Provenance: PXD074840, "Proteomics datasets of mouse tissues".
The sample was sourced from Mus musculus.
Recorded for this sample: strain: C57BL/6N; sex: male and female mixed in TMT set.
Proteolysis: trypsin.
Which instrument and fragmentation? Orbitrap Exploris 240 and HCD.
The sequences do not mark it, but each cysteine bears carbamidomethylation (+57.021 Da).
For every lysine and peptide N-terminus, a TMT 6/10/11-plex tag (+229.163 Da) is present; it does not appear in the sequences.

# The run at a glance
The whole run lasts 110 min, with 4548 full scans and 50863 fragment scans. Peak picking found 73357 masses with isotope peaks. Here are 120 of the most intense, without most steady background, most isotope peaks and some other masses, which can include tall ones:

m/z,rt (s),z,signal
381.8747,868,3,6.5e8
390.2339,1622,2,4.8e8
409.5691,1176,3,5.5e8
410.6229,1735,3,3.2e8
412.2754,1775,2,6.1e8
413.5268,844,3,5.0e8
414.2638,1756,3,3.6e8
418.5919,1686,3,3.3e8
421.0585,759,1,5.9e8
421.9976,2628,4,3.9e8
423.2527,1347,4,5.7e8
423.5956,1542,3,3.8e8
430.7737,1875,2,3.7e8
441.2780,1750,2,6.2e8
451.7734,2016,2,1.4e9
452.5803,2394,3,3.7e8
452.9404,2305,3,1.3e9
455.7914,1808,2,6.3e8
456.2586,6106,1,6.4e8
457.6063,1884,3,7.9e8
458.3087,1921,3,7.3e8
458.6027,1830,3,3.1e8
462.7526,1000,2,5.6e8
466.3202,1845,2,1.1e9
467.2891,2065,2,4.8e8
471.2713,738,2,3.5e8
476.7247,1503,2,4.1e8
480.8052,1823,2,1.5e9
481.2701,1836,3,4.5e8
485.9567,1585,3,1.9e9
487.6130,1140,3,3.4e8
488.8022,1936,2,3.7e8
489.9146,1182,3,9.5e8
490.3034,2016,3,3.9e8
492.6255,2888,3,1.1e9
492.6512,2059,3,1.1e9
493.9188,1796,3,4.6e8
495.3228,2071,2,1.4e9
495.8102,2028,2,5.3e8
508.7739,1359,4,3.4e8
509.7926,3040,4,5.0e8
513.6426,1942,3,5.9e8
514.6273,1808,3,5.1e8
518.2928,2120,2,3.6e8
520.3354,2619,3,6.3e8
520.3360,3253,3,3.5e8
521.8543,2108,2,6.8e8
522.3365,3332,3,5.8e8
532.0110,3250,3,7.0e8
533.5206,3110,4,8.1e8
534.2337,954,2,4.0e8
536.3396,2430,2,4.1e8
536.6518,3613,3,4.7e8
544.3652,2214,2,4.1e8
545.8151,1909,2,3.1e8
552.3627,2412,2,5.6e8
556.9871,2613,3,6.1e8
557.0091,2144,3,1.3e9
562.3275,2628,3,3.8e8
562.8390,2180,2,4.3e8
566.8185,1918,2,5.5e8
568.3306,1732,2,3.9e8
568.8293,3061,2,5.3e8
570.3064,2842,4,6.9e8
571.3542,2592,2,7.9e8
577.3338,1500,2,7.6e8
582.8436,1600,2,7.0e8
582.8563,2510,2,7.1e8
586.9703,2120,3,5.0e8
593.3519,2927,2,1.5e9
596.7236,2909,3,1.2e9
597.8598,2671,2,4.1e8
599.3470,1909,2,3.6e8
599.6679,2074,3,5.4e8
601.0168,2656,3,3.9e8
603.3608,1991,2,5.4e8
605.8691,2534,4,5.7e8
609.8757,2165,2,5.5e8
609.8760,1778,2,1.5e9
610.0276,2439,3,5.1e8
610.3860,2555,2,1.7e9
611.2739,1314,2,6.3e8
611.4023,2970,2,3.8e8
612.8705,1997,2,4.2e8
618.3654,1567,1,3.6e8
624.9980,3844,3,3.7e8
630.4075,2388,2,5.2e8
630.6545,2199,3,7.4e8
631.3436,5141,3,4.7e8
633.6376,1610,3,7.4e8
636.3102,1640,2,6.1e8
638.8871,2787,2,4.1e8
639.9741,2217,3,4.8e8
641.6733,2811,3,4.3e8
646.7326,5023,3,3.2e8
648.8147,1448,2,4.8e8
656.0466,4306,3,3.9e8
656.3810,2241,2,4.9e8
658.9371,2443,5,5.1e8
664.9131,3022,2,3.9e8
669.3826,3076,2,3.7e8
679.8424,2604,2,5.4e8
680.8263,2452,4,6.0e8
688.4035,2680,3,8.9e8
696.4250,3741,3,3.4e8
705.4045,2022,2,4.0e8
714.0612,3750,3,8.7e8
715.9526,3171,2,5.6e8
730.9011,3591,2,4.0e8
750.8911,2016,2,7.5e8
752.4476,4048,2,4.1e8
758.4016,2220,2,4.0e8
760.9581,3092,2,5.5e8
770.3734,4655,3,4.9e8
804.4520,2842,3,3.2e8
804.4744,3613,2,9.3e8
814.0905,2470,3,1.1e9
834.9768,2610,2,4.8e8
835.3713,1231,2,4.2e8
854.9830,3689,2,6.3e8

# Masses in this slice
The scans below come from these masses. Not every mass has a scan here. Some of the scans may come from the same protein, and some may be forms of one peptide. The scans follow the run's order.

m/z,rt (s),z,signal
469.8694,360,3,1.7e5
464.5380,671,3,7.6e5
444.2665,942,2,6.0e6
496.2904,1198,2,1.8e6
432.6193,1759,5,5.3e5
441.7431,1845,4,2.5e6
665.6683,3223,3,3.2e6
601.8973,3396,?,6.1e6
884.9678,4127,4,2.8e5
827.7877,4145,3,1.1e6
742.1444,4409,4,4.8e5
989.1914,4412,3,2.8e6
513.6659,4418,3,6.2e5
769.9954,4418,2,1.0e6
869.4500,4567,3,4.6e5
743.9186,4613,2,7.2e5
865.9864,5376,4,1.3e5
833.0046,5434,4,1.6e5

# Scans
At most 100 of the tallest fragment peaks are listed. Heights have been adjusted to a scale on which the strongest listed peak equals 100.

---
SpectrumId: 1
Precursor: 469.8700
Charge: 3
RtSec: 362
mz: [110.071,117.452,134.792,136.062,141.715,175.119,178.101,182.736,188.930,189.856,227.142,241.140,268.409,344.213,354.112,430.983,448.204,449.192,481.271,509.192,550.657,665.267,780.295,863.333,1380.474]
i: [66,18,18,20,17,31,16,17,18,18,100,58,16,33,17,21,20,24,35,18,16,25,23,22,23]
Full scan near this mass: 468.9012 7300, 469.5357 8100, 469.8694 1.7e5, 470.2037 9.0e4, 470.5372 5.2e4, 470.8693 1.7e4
What each peak is: [(175.119, "y1 +R"), (449.192, "y3 +NC"), (665.267, "y5 +TD"), (780.295, "y6 +D"), (344.213, "b2 +GG"), (481.271, "b3 +H"), (241.140, "b3^2"), (863.333, "y7-CH4SO"), (110.071, "imm. H")]
First choice: GGHM[+15.9949]DTDNCR
Estimated confidence: 99%

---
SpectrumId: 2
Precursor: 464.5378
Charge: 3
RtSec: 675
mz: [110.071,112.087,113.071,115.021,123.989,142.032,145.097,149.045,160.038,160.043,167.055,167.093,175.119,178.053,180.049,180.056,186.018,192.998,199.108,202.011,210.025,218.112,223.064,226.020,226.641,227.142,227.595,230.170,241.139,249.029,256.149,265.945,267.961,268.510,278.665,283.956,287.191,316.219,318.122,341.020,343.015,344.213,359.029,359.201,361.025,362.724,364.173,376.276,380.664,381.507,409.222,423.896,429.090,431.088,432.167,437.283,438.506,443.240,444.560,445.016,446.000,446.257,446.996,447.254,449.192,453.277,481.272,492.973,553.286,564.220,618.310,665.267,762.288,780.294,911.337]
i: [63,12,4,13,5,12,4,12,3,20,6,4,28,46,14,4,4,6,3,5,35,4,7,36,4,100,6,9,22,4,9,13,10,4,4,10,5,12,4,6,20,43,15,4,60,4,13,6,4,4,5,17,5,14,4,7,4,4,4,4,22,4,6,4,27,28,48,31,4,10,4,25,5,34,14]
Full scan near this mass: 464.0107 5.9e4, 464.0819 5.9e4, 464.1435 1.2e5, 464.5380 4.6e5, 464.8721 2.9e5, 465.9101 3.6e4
Relative to scan 1, the neutral mass is about 16.00 Da lighter. Shared peaks include scan 1's b2, b3, b3^2, y1, y3, y5 and y6.
What each peak is: [(175.119, "y1 +R"), (449.192, "y3 +NC"), (564.220, "y4 +D"), (665.267, "y5 +T"), (780.294, "y6 +D"), (911.337, "y7 +M"), (287.191, "b1 +G"), (344.213, "b2 +G"), (481.272, "b3 +H"), (241.139, "b3^2"), (364.173, "b5^2 +MD"), (318.122, "y2-NH3"), (432.167, "y3-NH3"), (762.288, "y6-H2O"), (316.219, "a2"), (453.277, "a3"), (110.071, "imm. H"), (112.087, "imm. R-NH3"), (230.170, "whole tag")]
First choice: GGHMDTDNCR
Estimated confidence: 99%

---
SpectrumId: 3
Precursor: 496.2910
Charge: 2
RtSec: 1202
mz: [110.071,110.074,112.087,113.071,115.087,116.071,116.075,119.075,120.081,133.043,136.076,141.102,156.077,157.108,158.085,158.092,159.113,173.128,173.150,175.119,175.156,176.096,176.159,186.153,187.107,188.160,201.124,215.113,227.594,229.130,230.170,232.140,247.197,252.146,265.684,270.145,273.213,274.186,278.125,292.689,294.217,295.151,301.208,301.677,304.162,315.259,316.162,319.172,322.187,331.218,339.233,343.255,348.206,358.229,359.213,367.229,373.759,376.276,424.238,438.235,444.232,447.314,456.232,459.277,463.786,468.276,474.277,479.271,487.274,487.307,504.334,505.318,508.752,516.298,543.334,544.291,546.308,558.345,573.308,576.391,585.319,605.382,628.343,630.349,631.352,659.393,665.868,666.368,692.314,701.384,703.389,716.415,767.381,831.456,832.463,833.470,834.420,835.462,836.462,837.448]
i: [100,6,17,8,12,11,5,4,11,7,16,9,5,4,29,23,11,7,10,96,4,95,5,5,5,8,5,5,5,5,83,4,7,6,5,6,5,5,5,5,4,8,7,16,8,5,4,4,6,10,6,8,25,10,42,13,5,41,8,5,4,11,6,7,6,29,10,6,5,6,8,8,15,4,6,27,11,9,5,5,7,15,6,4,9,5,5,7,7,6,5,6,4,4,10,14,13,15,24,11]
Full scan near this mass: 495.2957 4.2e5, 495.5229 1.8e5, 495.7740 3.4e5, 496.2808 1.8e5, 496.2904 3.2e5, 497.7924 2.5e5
What each peak is: [(175.119, "y1 +R"), (301.208, "b1 +A"), (358.229, "b2 +G"), (459.277, "b3 +T"), (546.308, "b4 +S"), (659.393, "b5 +L"), (716.415, "b6 +G"), (157.108, "y1-H2O"), (158.092, "y1-NH3"), (316.162, "y3-NH3"), (273.213, "a1"), (112.087, "imm. R-NH3"), (230.170, "whole tag")]
First choice: AGTSLGTR
Estimated confidence: 90%

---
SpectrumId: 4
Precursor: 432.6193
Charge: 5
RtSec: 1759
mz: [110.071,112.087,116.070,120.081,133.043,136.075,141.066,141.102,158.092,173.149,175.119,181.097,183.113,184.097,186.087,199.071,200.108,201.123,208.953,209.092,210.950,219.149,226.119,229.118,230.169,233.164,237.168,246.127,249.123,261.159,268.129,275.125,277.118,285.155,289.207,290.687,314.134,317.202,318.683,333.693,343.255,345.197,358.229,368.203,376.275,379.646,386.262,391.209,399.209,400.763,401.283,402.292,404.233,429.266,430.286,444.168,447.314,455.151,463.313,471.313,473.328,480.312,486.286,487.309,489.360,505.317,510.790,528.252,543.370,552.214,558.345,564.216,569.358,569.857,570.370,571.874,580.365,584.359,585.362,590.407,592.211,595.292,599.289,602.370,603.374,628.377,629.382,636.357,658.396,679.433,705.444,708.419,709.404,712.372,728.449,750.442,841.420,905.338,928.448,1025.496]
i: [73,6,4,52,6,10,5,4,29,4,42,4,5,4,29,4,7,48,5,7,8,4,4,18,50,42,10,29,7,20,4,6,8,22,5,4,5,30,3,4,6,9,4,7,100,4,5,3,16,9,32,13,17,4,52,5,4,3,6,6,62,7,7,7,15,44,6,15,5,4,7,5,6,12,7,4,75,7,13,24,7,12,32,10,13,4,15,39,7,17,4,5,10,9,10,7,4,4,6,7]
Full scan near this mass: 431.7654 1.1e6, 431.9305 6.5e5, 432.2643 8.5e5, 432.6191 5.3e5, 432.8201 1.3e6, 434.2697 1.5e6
What each peak is: [(175.119, "y1 +R"), (399.209, "y3 +SH"), (200.108, "y3^2"), (528.252, "y4 +E"), (599.289, "y5 +A"), (712.372, "y6 +I"), (841.420, "y7 +E"), (928.448, "y8 +S"), (1025.496, "y9 +P"), (317.202, "b1 +S"), (430.286, "b2 +L"), (543.370, "b3 +L"), (658.396, "b4 +D"), (158.092, "y1-NH3"), (289.207, "a1"), (402.292, "a2"), (314.134, "int PSE"), (455.151, "int DSDH"), (110.071, "imm. H"), (112.087, "imm. R-NH3"), (230.169, "whole tag")]
First choice: SLLDSDHHPSEIAESHR
Estimated confidence: 99%

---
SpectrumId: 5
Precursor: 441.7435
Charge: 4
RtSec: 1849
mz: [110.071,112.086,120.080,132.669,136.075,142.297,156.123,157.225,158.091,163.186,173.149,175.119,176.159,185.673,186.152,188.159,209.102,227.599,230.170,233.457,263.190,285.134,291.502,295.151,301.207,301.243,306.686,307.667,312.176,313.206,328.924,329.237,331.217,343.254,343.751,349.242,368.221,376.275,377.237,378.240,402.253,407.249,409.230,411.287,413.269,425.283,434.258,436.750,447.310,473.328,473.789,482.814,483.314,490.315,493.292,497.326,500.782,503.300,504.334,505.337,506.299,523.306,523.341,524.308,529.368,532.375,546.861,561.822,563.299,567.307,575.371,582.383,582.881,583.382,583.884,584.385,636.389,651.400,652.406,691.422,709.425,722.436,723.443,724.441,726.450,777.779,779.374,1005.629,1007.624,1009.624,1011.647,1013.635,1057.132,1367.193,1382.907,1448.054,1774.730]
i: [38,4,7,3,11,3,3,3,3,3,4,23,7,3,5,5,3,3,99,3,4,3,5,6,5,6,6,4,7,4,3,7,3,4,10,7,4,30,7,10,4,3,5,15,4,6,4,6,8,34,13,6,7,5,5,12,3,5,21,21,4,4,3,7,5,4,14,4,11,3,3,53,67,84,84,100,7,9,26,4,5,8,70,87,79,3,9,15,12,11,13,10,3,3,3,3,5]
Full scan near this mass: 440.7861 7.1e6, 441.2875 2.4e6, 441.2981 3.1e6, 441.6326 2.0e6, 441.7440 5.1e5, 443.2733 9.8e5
What each peak is: [(175.119, "y1 +R"), (312.176, "y2 +H"), (409.230, "y3 +P"), (368.221, "y6^2 +AVR"), (436.750, "y7^2 +H"), (291.502, "y7^3"), (493.292, "y8^2 +I"), (301.207, "b1 +A"), (563.299, "b3 +FD"), (779.374, "b5 +TD"), (158.091, "y1-NH3"), (295.151, "y2-NH3"), (110.071, "imm. H"), (112.086, "imm. R-NH3"), (120.080, "imm. F"), (230.170, "whole tag")]
First choice: AFDTDIHAVRPHR
Estimated confidence: 90%

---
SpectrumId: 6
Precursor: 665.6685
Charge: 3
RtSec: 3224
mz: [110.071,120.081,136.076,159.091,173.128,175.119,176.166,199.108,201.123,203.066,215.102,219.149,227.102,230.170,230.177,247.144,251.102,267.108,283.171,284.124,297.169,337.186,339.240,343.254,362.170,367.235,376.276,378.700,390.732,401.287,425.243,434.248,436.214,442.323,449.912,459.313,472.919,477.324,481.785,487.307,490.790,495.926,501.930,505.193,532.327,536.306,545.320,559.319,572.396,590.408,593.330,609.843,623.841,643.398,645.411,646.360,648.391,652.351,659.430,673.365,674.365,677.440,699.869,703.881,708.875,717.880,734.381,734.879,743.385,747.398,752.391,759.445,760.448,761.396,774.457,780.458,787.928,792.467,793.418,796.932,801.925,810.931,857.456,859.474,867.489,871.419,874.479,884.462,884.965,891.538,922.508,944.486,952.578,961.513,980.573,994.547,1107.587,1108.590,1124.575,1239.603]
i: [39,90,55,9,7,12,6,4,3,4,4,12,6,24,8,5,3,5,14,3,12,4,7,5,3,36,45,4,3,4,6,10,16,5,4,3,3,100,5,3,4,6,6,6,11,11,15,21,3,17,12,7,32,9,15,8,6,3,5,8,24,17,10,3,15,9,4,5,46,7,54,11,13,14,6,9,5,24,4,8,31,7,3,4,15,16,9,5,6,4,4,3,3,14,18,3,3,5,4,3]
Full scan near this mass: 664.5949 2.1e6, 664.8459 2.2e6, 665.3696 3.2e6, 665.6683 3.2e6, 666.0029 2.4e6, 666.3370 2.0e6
What each peak is: [(175.119, "y1 +R"), (401.287, "y3 +LL"), (532.327, "y4 +M"), (645.411, "y5 +L"), (760.448, "y6 +D"), (874.479, "y7 +N"), (961.513, "y8 +S"), (1124.575, "y9 +Y"), (1239.603, "y10 +D"), (593.330, "b3 +HPE"), (297.169, "b3^2"), (378.700, "b4^2 +Y"), (871.419, "b5 +D"), (436.214, "b5^2"), (857.456, "y7-NH3"), (944.486, "y8-NH3"), (505.193, "int PEYD"), (110.071, "imm. H"), (136.076, "imm. Y"), (230.170, "whole tag")]
First choice: HPEYDYSNDLMLLR
Estimated confidence: 99%
Probable second peptide in the scan: TSLDLYANVIHCK (3+, m/z 664.70): y1 376.276, y2 536.306, b4 646.360, y3 673.365, b5 759.445, b6 922.508, b8 1107.587

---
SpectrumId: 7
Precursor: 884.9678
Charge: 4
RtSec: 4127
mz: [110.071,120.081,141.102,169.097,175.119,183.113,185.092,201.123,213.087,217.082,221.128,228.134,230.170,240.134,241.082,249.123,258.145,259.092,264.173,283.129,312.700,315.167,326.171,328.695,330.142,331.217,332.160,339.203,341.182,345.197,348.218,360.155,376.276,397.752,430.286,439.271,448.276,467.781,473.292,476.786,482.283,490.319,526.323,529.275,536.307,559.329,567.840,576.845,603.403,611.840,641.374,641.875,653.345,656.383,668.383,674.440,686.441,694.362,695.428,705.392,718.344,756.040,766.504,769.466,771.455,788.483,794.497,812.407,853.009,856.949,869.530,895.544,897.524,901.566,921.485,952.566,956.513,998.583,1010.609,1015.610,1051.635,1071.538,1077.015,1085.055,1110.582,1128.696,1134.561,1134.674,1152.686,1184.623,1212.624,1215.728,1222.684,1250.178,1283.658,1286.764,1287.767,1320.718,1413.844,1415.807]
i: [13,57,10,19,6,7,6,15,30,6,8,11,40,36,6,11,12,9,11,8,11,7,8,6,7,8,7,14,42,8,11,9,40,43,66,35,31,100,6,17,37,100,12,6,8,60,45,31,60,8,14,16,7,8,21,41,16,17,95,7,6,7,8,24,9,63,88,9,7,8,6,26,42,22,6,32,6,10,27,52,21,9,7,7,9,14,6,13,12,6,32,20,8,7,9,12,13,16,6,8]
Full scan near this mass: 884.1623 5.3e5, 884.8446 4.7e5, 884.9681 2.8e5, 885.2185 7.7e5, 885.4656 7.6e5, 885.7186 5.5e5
What each peak is: [(175.119, "y1 +R"), (482.283, "y4 +HGL"), (694.362, "y6 +PD"), (921.485, "y8 +NI"), (1212.624, "y11 +PGH"), (1283.658, "y12 +A"), (430.286, "b2 +SL"), (559.329, "b3 +E"), (656.383, "b4 +P"), (769.466, "b5 +L"), (897.524, "b6 +Q"), (1010.609, "b7 +L"), (1222.684, "b9 +PD"), (869.530, "a6"), (110.071, "imm. H"), (120.081, "imm. F"), (230.170, "whole tag")]
First choice: SLEPLQLPDFPAAVSGPSAFAPGHNIPDHGLR
Estimated confidence: 90%

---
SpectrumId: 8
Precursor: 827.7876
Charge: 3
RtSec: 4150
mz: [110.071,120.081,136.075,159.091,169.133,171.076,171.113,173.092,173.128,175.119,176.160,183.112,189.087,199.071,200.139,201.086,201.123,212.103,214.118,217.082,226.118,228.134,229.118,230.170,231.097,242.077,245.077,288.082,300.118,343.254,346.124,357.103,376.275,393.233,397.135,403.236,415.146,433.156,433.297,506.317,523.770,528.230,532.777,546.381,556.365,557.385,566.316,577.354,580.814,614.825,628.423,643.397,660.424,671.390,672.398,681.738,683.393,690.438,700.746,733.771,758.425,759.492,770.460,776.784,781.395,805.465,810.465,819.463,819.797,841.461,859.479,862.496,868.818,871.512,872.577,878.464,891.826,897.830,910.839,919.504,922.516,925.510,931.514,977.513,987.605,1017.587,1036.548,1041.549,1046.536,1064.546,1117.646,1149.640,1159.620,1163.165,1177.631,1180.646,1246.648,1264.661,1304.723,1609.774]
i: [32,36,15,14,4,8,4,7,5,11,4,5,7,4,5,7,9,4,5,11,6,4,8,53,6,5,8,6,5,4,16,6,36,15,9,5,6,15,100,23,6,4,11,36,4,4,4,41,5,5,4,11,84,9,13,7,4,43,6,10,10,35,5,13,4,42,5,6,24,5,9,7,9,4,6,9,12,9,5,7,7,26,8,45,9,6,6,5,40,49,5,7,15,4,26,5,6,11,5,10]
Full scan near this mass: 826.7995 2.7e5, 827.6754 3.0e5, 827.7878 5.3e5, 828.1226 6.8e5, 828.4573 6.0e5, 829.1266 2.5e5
What each peak is: [(376.275, "y1 +K"), (433.297, "y2 +G"), (546.381, "y3 +L"), (660.424, "y4 +N"), (759.492, "y5 +V"), (872.577, "y6 +L"), (987.605, "y7 +D"), (1304.723, "y10 +STE"), (393.233, "b1 +Y"), (506.317, "b2 +I"), (577.354, "b3 +A"), (690.438, "b4 +L"), (805.465, "b5 +D"), (977.513, "b7 +GD"), (1064.546, "b8 +S"), (1177.631, "b9 +L"), (1264.661, "b10 +S"), (1609.774, "b13 +TED"), (643.397, "y4-NH3"), (1036.548, "y18-NH3^2"), (1046.536, "b8-H2O"), (1159.620, "b9-H2O"), (1246.648, "b10-H2O"), (1149.640, "a9"), (171.076, "int ST-H2O"), (171.113, "int LG"), (173.128, "int SL-CO"), (183.112, "int SL-H2O"), (189.087, "int ST"), (200.139, "int NL-CO"), (201.123, "int SL"), (214.118, "int VN"), (217.082, "int ED-CO"), (228.134, "int NL"), (229.118, "int LD"), (231.097, "int TE"), (245.077, "int ED"), (288.082, "int DGD"), (346.124, "int TED"), (433.156, "int STED"), (136.075, "imm. Y"), (230.170, "whole tag")]
First choice: YIALDGDSLSTEDLVNLGK
Estimated confidence: 99%

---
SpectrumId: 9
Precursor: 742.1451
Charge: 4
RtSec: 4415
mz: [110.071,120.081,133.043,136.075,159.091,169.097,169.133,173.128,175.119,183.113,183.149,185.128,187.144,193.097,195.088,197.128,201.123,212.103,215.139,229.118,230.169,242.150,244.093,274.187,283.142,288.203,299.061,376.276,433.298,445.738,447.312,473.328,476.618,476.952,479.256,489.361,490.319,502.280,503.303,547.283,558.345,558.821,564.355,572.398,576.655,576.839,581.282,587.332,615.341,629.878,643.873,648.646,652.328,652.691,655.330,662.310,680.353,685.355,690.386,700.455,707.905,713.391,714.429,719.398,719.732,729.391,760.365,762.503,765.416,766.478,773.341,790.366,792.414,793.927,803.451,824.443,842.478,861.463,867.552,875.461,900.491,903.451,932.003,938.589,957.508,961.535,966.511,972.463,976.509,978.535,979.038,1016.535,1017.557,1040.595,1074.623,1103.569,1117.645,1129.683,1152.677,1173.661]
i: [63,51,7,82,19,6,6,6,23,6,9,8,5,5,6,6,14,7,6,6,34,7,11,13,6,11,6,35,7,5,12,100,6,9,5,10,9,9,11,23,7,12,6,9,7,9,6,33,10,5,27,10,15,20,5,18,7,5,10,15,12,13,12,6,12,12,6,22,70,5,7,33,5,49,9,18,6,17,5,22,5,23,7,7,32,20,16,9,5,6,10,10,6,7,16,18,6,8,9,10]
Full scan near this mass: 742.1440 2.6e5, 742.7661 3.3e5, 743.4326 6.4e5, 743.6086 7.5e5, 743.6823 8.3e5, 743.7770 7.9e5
What each peak is: [(175.119, "y1 +R"), (274.187, "y2 +V"), (547.283, "y5 +SGE"), (662.310, "y6 +D"), (790.366, "y7 +Q"), (903.451, "y8 +L"), (1016.535, "y9 +L"), (1103.569, "y10 +S"), (615.341, "b3 +RND"), (445.738, "b5^2 +FQ"), (502.280, "b6^2 +L"), (558.821, "b7^2 +I"), (1173.661, "b8 +G"), (587.332, "b8^2"), (643.873, "b9^2 +I"), (707.905, "b10^2 +Q"), (765.416, "b11^2 +D"), (793.927, "b12^2 +G"), (875.461, "b13^2 +Y"), (932.003, "b14^2 +L"), (773.341, "y7-NH3"), (242.150, "b2-NH3^2"), (966.511, "b15-H2O^2"), (120.081, "imm. F"), (136.075, "imm. Y"), (230.169, "whole tag")]
First choice: RNDFQLIGIQDGYLSLLQDSGEVR
Estimated confidence: 99%

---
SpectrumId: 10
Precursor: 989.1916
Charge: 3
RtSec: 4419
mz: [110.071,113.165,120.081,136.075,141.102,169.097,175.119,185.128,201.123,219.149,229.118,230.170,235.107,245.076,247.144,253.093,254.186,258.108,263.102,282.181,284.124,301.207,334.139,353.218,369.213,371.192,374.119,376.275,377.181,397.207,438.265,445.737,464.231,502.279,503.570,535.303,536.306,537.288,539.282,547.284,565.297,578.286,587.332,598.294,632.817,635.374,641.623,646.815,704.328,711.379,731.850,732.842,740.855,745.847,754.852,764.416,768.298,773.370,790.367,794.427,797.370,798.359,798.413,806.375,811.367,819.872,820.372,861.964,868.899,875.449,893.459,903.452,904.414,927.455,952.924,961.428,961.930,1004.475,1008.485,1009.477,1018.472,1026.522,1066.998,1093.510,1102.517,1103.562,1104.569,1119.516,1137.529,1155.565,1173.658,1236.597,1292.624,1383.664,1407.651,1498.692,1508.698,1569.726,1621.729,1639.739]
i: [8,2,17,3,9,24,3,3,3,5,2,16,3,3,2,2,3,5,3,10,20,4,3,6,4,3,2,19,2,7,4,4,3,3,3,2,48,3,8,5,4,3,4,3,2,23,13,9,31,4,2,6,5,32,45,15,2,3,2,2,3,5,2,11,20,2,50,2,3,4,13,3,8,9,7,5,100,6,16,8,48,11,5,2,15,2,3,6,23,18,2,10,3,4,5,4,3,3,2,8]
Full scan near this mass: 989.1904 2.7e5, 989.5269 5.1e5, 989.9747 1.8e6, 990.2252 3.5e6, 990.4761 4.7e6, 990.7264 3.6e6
The same neutral mass as scan 9, in a different charge state and at about the same time. The peaks in common include scan 9's b6^2, b8, b8^2, y1, y5, y7, y8 and y10.
What each peak is: [(175.119, "y1 +R"), (547.284, "y5"), (790.367, "y7 +QD"), (903.452, "y8 +L"), (1103.562, "y10 +SL"), (445.737, "b5^2"), (502.279, "b6^2 +L"), (1173.658, "b8 +IG"), (587.332, "b8^2"), (120.081, "imm. F"), (136.075, "imm. Y"), (230.170, "whole tag"), (1104.569, "y10 M+1")]
First choice: RNDFQLIGIQDGYLSLLQDSGEVR
Estimated confidence: 90%
Probable second peptide in the scan: AHCLSEVEHDTMPADLPAIAADFVEDQEVCK (4+, m/z 989.73): y1 376.275, b2 438.265, y2 536.306, b3 598.294, y3 635.374, b4 711.379, y4 764.416, b5 798.413, b6 927.455, b7 1026.522, b8 1155.565, b9 1292.624, b10 1407.651, b11 1508.698, b12 1639.739

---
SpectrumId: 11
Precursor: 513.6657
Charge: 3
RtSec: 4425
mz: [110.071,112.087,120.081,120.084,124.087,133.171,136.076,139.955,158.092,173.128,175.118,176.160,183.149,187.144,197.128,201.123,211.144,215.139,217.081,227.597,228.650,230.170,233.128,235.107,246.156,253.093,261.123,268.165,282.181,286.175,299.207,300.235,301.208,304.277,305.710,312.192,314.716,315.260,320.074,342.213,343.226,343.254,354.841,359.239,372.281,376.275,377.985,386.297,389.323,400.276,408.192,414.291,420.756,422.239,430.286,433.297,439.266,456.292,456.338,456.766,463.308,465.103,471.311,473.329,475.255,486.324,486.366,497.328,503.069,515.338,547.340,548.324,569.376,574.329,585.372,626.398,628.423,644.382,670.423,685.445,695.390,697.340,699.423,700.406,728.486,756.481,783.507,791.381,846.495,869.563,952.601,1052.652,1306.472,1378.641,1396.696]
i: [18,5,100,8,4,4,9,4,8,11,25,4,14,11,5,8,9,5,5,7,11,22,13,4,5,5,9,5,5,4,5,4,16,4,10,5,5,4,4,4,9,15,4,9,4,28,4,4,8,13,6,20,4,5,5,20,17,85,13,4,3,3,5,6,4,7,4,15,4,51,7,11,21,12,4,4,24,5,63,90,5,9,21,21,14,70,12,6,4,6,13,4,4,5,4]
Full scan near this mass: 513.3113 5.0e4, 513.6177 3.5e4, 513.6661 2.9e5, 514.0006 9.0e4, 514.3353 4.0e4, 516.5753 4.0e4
What each peak is: [(175.118, "y1 +R"), (246.156, "y2 +A"), (359.239, "y3 +L"), (456.292, "y4 +P"), (228.650, "y4^2"), (569.376, "y5 +L"), (670.423, "y6 +T"), (783.507, "y7 +L"), (301.208, "b1 +A"), (414.291, "b2 +L"), (515.338, "b3 +T"), (628.423, "b4 +L"), (685.445, "b5 +G"), (756.481, "b6 +A"), (869.563, "b7 +L"), (158.092, "y1-NH3"), (342.213, "y3-NH3"), (439.266, "y4-NH3"), (497.328, "b3-H2O"), (952.601, "b8-H2O"), (386.297, "a2"), (728.486, "a6"), (183.149, "int LP-CO"), (187.144, "int LT-CO"), (197.128, "int LT-H2O"), (211.144, "int LP"), (215.139, "int LT"), (268.165, "int ALT-H2O"), (282.181, "int PLA"), (286.175, "int ALT"), (312.192, "int TLP"), (112.087, "imm. R-NH3"), (230.170, "whole tag")]
First choice: ALTLGALTLPLAR
Estimated confidence: 99%

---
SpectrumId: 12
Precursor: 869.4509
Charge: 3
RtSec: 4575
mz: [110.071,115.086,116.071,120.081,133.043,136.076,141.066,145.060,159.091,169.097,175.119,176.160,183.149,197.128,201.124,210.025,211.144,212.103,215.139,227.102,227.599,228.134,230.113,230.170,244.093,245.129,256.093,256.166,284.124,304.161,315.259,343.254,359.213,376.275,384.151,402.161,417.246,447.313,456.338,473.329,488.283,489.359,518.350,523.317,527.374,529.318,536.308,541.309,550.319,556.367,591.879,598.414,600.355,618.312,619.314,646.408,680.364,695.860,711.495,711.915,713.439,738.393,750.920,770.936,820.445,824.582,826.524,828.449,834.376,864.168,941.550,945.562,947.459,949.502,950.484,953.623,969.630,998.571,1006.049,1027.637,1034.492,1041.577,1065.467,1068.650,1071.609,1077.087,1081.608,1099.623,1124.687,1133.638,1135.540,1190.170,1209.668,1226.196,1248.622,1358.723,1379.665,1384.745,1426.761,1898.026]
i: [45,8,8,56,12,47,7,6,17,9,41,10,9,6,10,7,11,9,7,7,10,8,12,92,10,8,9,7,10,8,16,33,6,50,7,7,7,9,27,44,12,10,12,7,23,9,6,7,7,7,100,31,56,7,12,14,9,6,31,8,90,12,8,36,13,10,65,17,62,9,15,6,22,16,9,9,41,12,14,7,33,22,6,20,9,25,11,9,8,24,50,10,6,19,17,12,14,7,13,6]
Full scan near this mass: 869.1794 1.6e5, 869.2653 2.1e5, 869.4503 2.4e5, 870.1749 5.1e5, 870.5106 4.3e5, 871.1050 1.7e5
What each peak is: [(175.119, "y1 +R"), (304.161, "y2 +E"), (417.246, "y3 +L"), (488.283, "y4 +A"), (834.376, "y7 +GCE"), (947.459, "y8 +L"), (1034.492, "y9 +S"), (1135.540, "y10 +T"), (1248.622, "y11 +I"), (1379.665, "y12 +M"), (359.213, "b1 +E"), (529.318, "b3 +GL"), (600.355, "b4 +A"), (713.439, "b5 +L"), (826.524, "b6 +I"), (941.550, "b7 +N[+0.9840]"), (998.571, "b8 +G"), (1099.623, "b9 +T"), (1358.723, "b11 +QM"), (1081.608, "b9-H2O"), (1209.668, "b10-H2O"), (402.161, "int N[+0.9840]GTQ"), (133.043, "imm. C(cam)"), (230.170, "whole tag")]
First choice: EGLALIN[+0.9840]GTQMITSLGCEALER
Estimated confidence: 99%

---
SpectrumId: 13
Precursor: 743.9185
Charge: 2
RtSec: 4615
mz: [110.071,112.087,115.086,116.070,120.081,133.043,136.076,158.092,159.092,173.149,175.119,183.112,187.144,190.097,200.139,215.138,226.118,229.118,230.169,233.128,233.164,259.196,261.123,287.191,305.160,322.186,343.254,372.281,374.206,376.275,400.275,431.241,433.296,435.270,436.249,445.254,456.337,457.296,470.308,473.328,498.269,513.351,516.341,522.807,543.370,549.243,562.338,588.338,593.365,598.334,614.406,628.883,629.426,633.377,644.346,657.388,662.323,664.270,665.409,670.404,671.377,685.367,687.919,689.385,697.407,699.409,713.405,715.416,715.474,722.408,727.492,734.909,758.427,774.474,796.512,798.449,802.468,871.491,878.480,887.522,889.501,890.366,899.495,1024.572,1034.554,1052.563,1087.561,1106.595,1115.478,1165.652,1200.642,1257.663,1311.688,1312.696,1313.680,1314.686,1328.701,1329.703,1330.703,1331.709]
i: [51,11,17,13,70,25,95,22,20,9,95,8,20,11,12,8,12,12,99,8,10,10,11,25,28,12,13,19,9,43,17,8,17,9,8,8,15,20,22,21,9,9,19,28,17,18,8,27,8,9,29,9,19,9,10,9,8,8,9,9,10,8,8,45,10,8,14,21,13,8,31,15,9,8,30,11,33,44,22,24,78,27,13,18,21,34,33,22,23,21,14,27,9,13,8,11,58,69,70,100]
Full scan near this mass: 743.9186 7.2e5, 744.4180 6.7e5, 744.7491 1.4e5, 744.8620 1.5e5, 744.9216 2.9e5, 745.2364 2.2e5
What each peak is: [(175.119, "y1 +R"), (322.186, "y2 +F"), (435.270, "y3 +L"), (598.334, "y4 +Y"), (685.367, "y5 +S"), (798.449, "y6 +L"), (899.495, "y7 +T"), (1087.561, "y9 +GM"), (1200.642, "y10 +L"), (287.191, "b1 +G"), (400.275, "b2 +L"), (457.296, "b3 +G"), (588.338, "b4 +M"), (689.385, "b5 +T"), (802.468, "b6 +L"), (889.501, "b7 +S"), (1052.563, "b8 +Y"), (1165.652, "b9 +L"), (158.092, "y1-NH3"), (305.160, "y2-NH3"), (671.377, "b5-H2O"), (871.491, "b7-H2O"), (1034.554, "b8-H2O"), (259.196, "a1"), (372.281, "a2"), (774.474, "a6"), (1024.572, "a8"), (734.909, "parent-H2O^2"), (112.087, "imm. R-NH3"), (120.081, "imm. F"), (136.076, "imm. Y"), (230.169, "whole tag")]
First choice: GLGMTLSYLFR
Estimated confidence: 99%

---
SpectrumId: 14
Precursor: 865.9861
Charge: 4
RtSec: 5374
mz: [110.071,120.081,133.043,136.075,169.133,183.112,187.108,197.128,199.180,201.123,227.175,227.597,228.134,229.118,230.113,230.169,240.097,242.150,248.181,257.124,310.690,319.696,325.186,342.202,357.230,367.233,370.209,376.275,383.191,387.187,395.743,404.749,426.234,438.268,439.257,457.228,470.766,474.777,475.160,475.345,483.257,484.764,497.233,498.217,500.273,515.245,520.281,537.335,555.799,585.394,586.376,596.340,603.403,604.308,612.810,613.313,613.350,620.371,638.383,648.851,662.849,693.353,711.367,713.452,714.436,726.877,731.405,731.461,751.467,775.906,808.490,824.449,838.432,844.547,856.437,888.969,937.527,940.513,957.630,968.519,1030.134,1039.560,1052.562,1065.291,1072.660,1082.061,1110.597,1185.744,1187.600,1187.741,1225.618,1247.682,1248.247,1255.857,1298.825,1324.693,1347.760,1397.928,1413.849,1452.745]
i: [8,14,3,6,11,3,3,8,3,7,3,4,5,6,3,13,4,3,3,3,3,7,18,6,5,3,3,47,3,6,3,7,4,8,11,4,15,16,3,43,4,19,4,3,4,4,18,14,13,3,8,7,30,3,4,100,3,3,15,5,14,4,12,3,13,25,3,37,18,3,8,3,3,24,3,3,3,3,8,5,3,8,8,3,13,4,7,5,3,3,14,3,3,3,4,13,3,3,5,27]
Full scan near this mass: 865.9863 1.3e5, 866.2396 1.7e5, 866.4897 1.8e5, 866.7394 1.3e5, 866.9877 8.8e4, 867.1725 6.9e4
What each peak is: [(376.275, "y1 +K"), (475.345, "y2 +V"), (603.403, "y3 +Q"), (731.461, "y4 +Q"), (844.547, "y5 +L"), (957.630, "y6 +I"), (1072.660, "y7 +D"), (1185.744, "y8 +L"), (1298.825, "y9 +L"), (1413.849, "y10 +D"), (438.268, "b2 +AH"), (537.335, "b3 +V"), (638.383, "b4 +T"), (319.696, "b4^2"), (751.467, "b5 +L"), (808.490, "b6 +G"), (404.749, "b6^2"), (968.519, "b7 +C"), (484.764, "b7^2"), (1039.560, "b8 +A"), (520.281, "b8^2"), (1110.597, "b9 +A"), (555.799, "b9^2"), (1225.618, "b10 +D"), (613.313, "b10^2"), (1324.693, "b11 +V"), (662.849, "b11^2"), (1452.745, "b12 +Q"), (726.877, "b12^2"), (888.969, "b15^2 +PVQ"), (1082.061, "b19^2"), (585.394, "y3-H2O"), (586.376, "y3-NH3"), (713.452, "y4-H2O"), (714.436, "y4-NH3"), (620.371, "b4-H2O"), (310.690, "b4-H2O^2"), (367.233, "b5-H2O^2"), (395.743, "b6-H2O^2"), (604.308, "b10-H2O^2"), (169.133, "int PV-CO"), (183.112, "int VT-H2O"), (197.128, "int PV"), (199.180, "int LL-CO"), (201.123, "int VT"), (227.175, "int LL"), (228.134, "int VQ"), (229.118, "int LD"), (230.113, "int QT"), (242.150, "int LQ"), (257.124, "int QQ"), (325.186, "int VQP"), (342.202, "int LDL"), (370.209, "int LQQ"), (387.187, "int TGLD"), (426.234, "int PVQT"), (457.228, "int DLLD"), (483.257, "int PVQTG"), (596.340, "int PVQTGL"), (110.071, "imm. H"), (133.043, "imm. C(cam)"), (230.169, "whole tag")]
First choice: AHVTLGCAADVQPVQTGLDLLDILQQVK
Estimated confidence: 99%

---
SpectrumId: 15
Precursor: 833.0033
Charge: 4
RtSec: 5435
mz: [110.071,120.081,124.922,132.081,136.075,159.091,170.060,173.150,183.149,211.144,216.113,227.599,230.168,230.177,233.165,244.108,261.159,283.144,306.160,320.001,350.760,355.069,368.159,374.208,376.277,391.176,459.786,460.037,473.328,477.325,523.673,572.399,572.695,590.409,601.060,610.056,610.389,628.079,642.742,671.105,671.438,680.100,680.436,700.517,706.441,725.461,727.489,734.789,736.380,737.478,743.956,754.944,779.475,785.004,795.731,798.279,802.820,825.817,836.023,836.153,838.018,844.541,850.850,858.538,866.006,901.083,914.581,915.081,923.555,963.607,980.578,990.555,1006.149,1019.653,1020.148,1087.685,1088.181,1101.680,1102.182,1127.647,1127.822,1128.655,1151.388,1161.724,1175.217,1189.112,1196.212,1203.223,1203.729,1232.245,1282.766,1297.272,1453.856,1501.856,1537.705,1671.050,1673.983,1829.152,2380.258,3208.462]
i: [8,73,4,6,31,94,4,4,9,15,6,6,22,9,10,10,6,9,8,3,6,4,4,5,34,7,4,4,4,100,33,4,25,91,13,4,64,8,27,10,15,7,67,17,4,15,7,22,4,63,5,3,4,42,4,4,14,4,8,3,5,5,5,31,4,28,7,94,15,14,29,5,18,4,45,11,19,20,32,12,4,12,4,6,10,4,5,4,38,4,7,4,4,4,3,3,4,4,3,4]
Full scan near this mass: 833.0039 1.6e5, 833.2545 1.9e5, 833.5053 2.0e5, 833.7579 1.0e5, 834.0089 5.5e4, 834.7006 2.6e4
What each peak is: [(376.277, "y1 +K"), (477.325, "y2 +T"), (590.409, "y3 +L"), (737.478, "y4 +F"), (923.555, "y5 +W"), (980.578, "y6 +G"), (1127.647, "y7 +F"), (825.817, "y16^3"), (700.517, "b2 +LK"), (350.760, "b2^2"), (727.489, "b7^2"), (785.004, "b8^2 +D"), (523.673, "b8^3"), (858.538, "b9^2 +F"), (572.695, "b9^3"), (1829.152, "b10 +L"), (915.081, "b10^2"), (610.389, "b10^3"), (963.607, "b11^2 +P"), (642.742, "b11^3"), (1020.148, "b12^2 +L"), (680.436, "b12^3"), (1101.680, "b13^2 +Y"), (734.789, "b13^3"), (1175.217, "b14^2 +F"), (1203.729, "b15^2 +G"), (802.820, "b15^3"), (572.399, "y3-H2O"), (183.149, "int LP-CO"), (211.144, "int LP"), (216.113, "int GW-CO"), (233.165, "int FL-CO"), (244.108, "int GW"), (261.159, "int FL"), (368.159, "int YFG"), (374.208, "int PLY"), (391.176, "int FGW"), (120.081, "imm. F"), (136.075, "imm. Y"), (159.091, "imm. W"), (230.168, "whole tag"), (1102.182, "b13^2 M+1"), (1128.655, "y7 M+1")]
First choice: LKPGLEKDFLPLYFGWFLTK
Estimated confidence: 99%

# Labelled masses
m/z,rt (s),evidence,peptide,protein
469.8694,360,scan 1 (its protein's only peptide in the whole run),GGHM[+15.9949]DTDNCR,Dsc3 (rests on one peptide)
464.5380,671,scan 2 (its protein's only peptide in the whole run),GGHMDTDNCR,Dsc3 (rests on one peptide)
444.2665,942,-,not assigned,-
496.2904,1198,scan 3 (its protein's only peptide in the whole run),AGTSLGTR,Ndufa4l2 (rests on one peptide)
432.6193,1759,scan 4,SLLDSDHHPSEIAESHR,Hal
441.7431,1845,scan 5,AFDTDIHAVRPHR,Hal
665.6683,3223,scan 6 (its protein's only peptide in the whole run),HPEYDYSNDLMLLR,Klk1b9 (rests on one peptide)
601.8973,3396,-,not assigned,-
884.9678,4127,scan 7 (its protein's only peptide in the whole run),SLEPLQLPDFPAAVSGPSAFAPGHNIPDHGLR,Mavs (rests on one peptide)
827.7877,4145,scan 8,YIALDGDSLSTEDLVNLGK,Hal
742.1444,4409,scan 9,RNDFQLIGIQDGYLSLLQDSGEVR,Eif5a
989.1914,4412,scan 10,RNDFQLIGIQDGYLSLLQDSGEVR,Eif5a
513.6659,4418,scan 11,ALTLGALTLPLAR,Esyt1
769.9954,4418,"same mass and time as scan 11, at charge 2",ALTLGALTLPLAR,Esyt1
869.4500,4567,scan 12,EGLALIN[+0.9840]GTQMITSLGCEALER,Hal
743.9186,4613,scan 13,GLGMTLSYLFR,Ndufs8
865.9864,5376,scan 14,AHVTLGCAADVQPVQTGLDLLDILQQVK,Cnp
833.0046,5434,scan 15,LKPGLEKDFLPLYFGWFLTK,Cnp

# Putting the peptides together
- Scans 4, 5, 8 and 12: 4 peptides of Histidine ammonia-lyase (Hal, P35492). These scans cover residues 113-131, 301-322, 347-359 and 370-386 of its 657 residues.
- Scans 14 and 15: 2 peptides of 2',3'-cyclic-nucleotide 3'-phosphodiesterase (Cnp, P16330). These scans cover residues 176-195 and 328-355 of its 420 residues.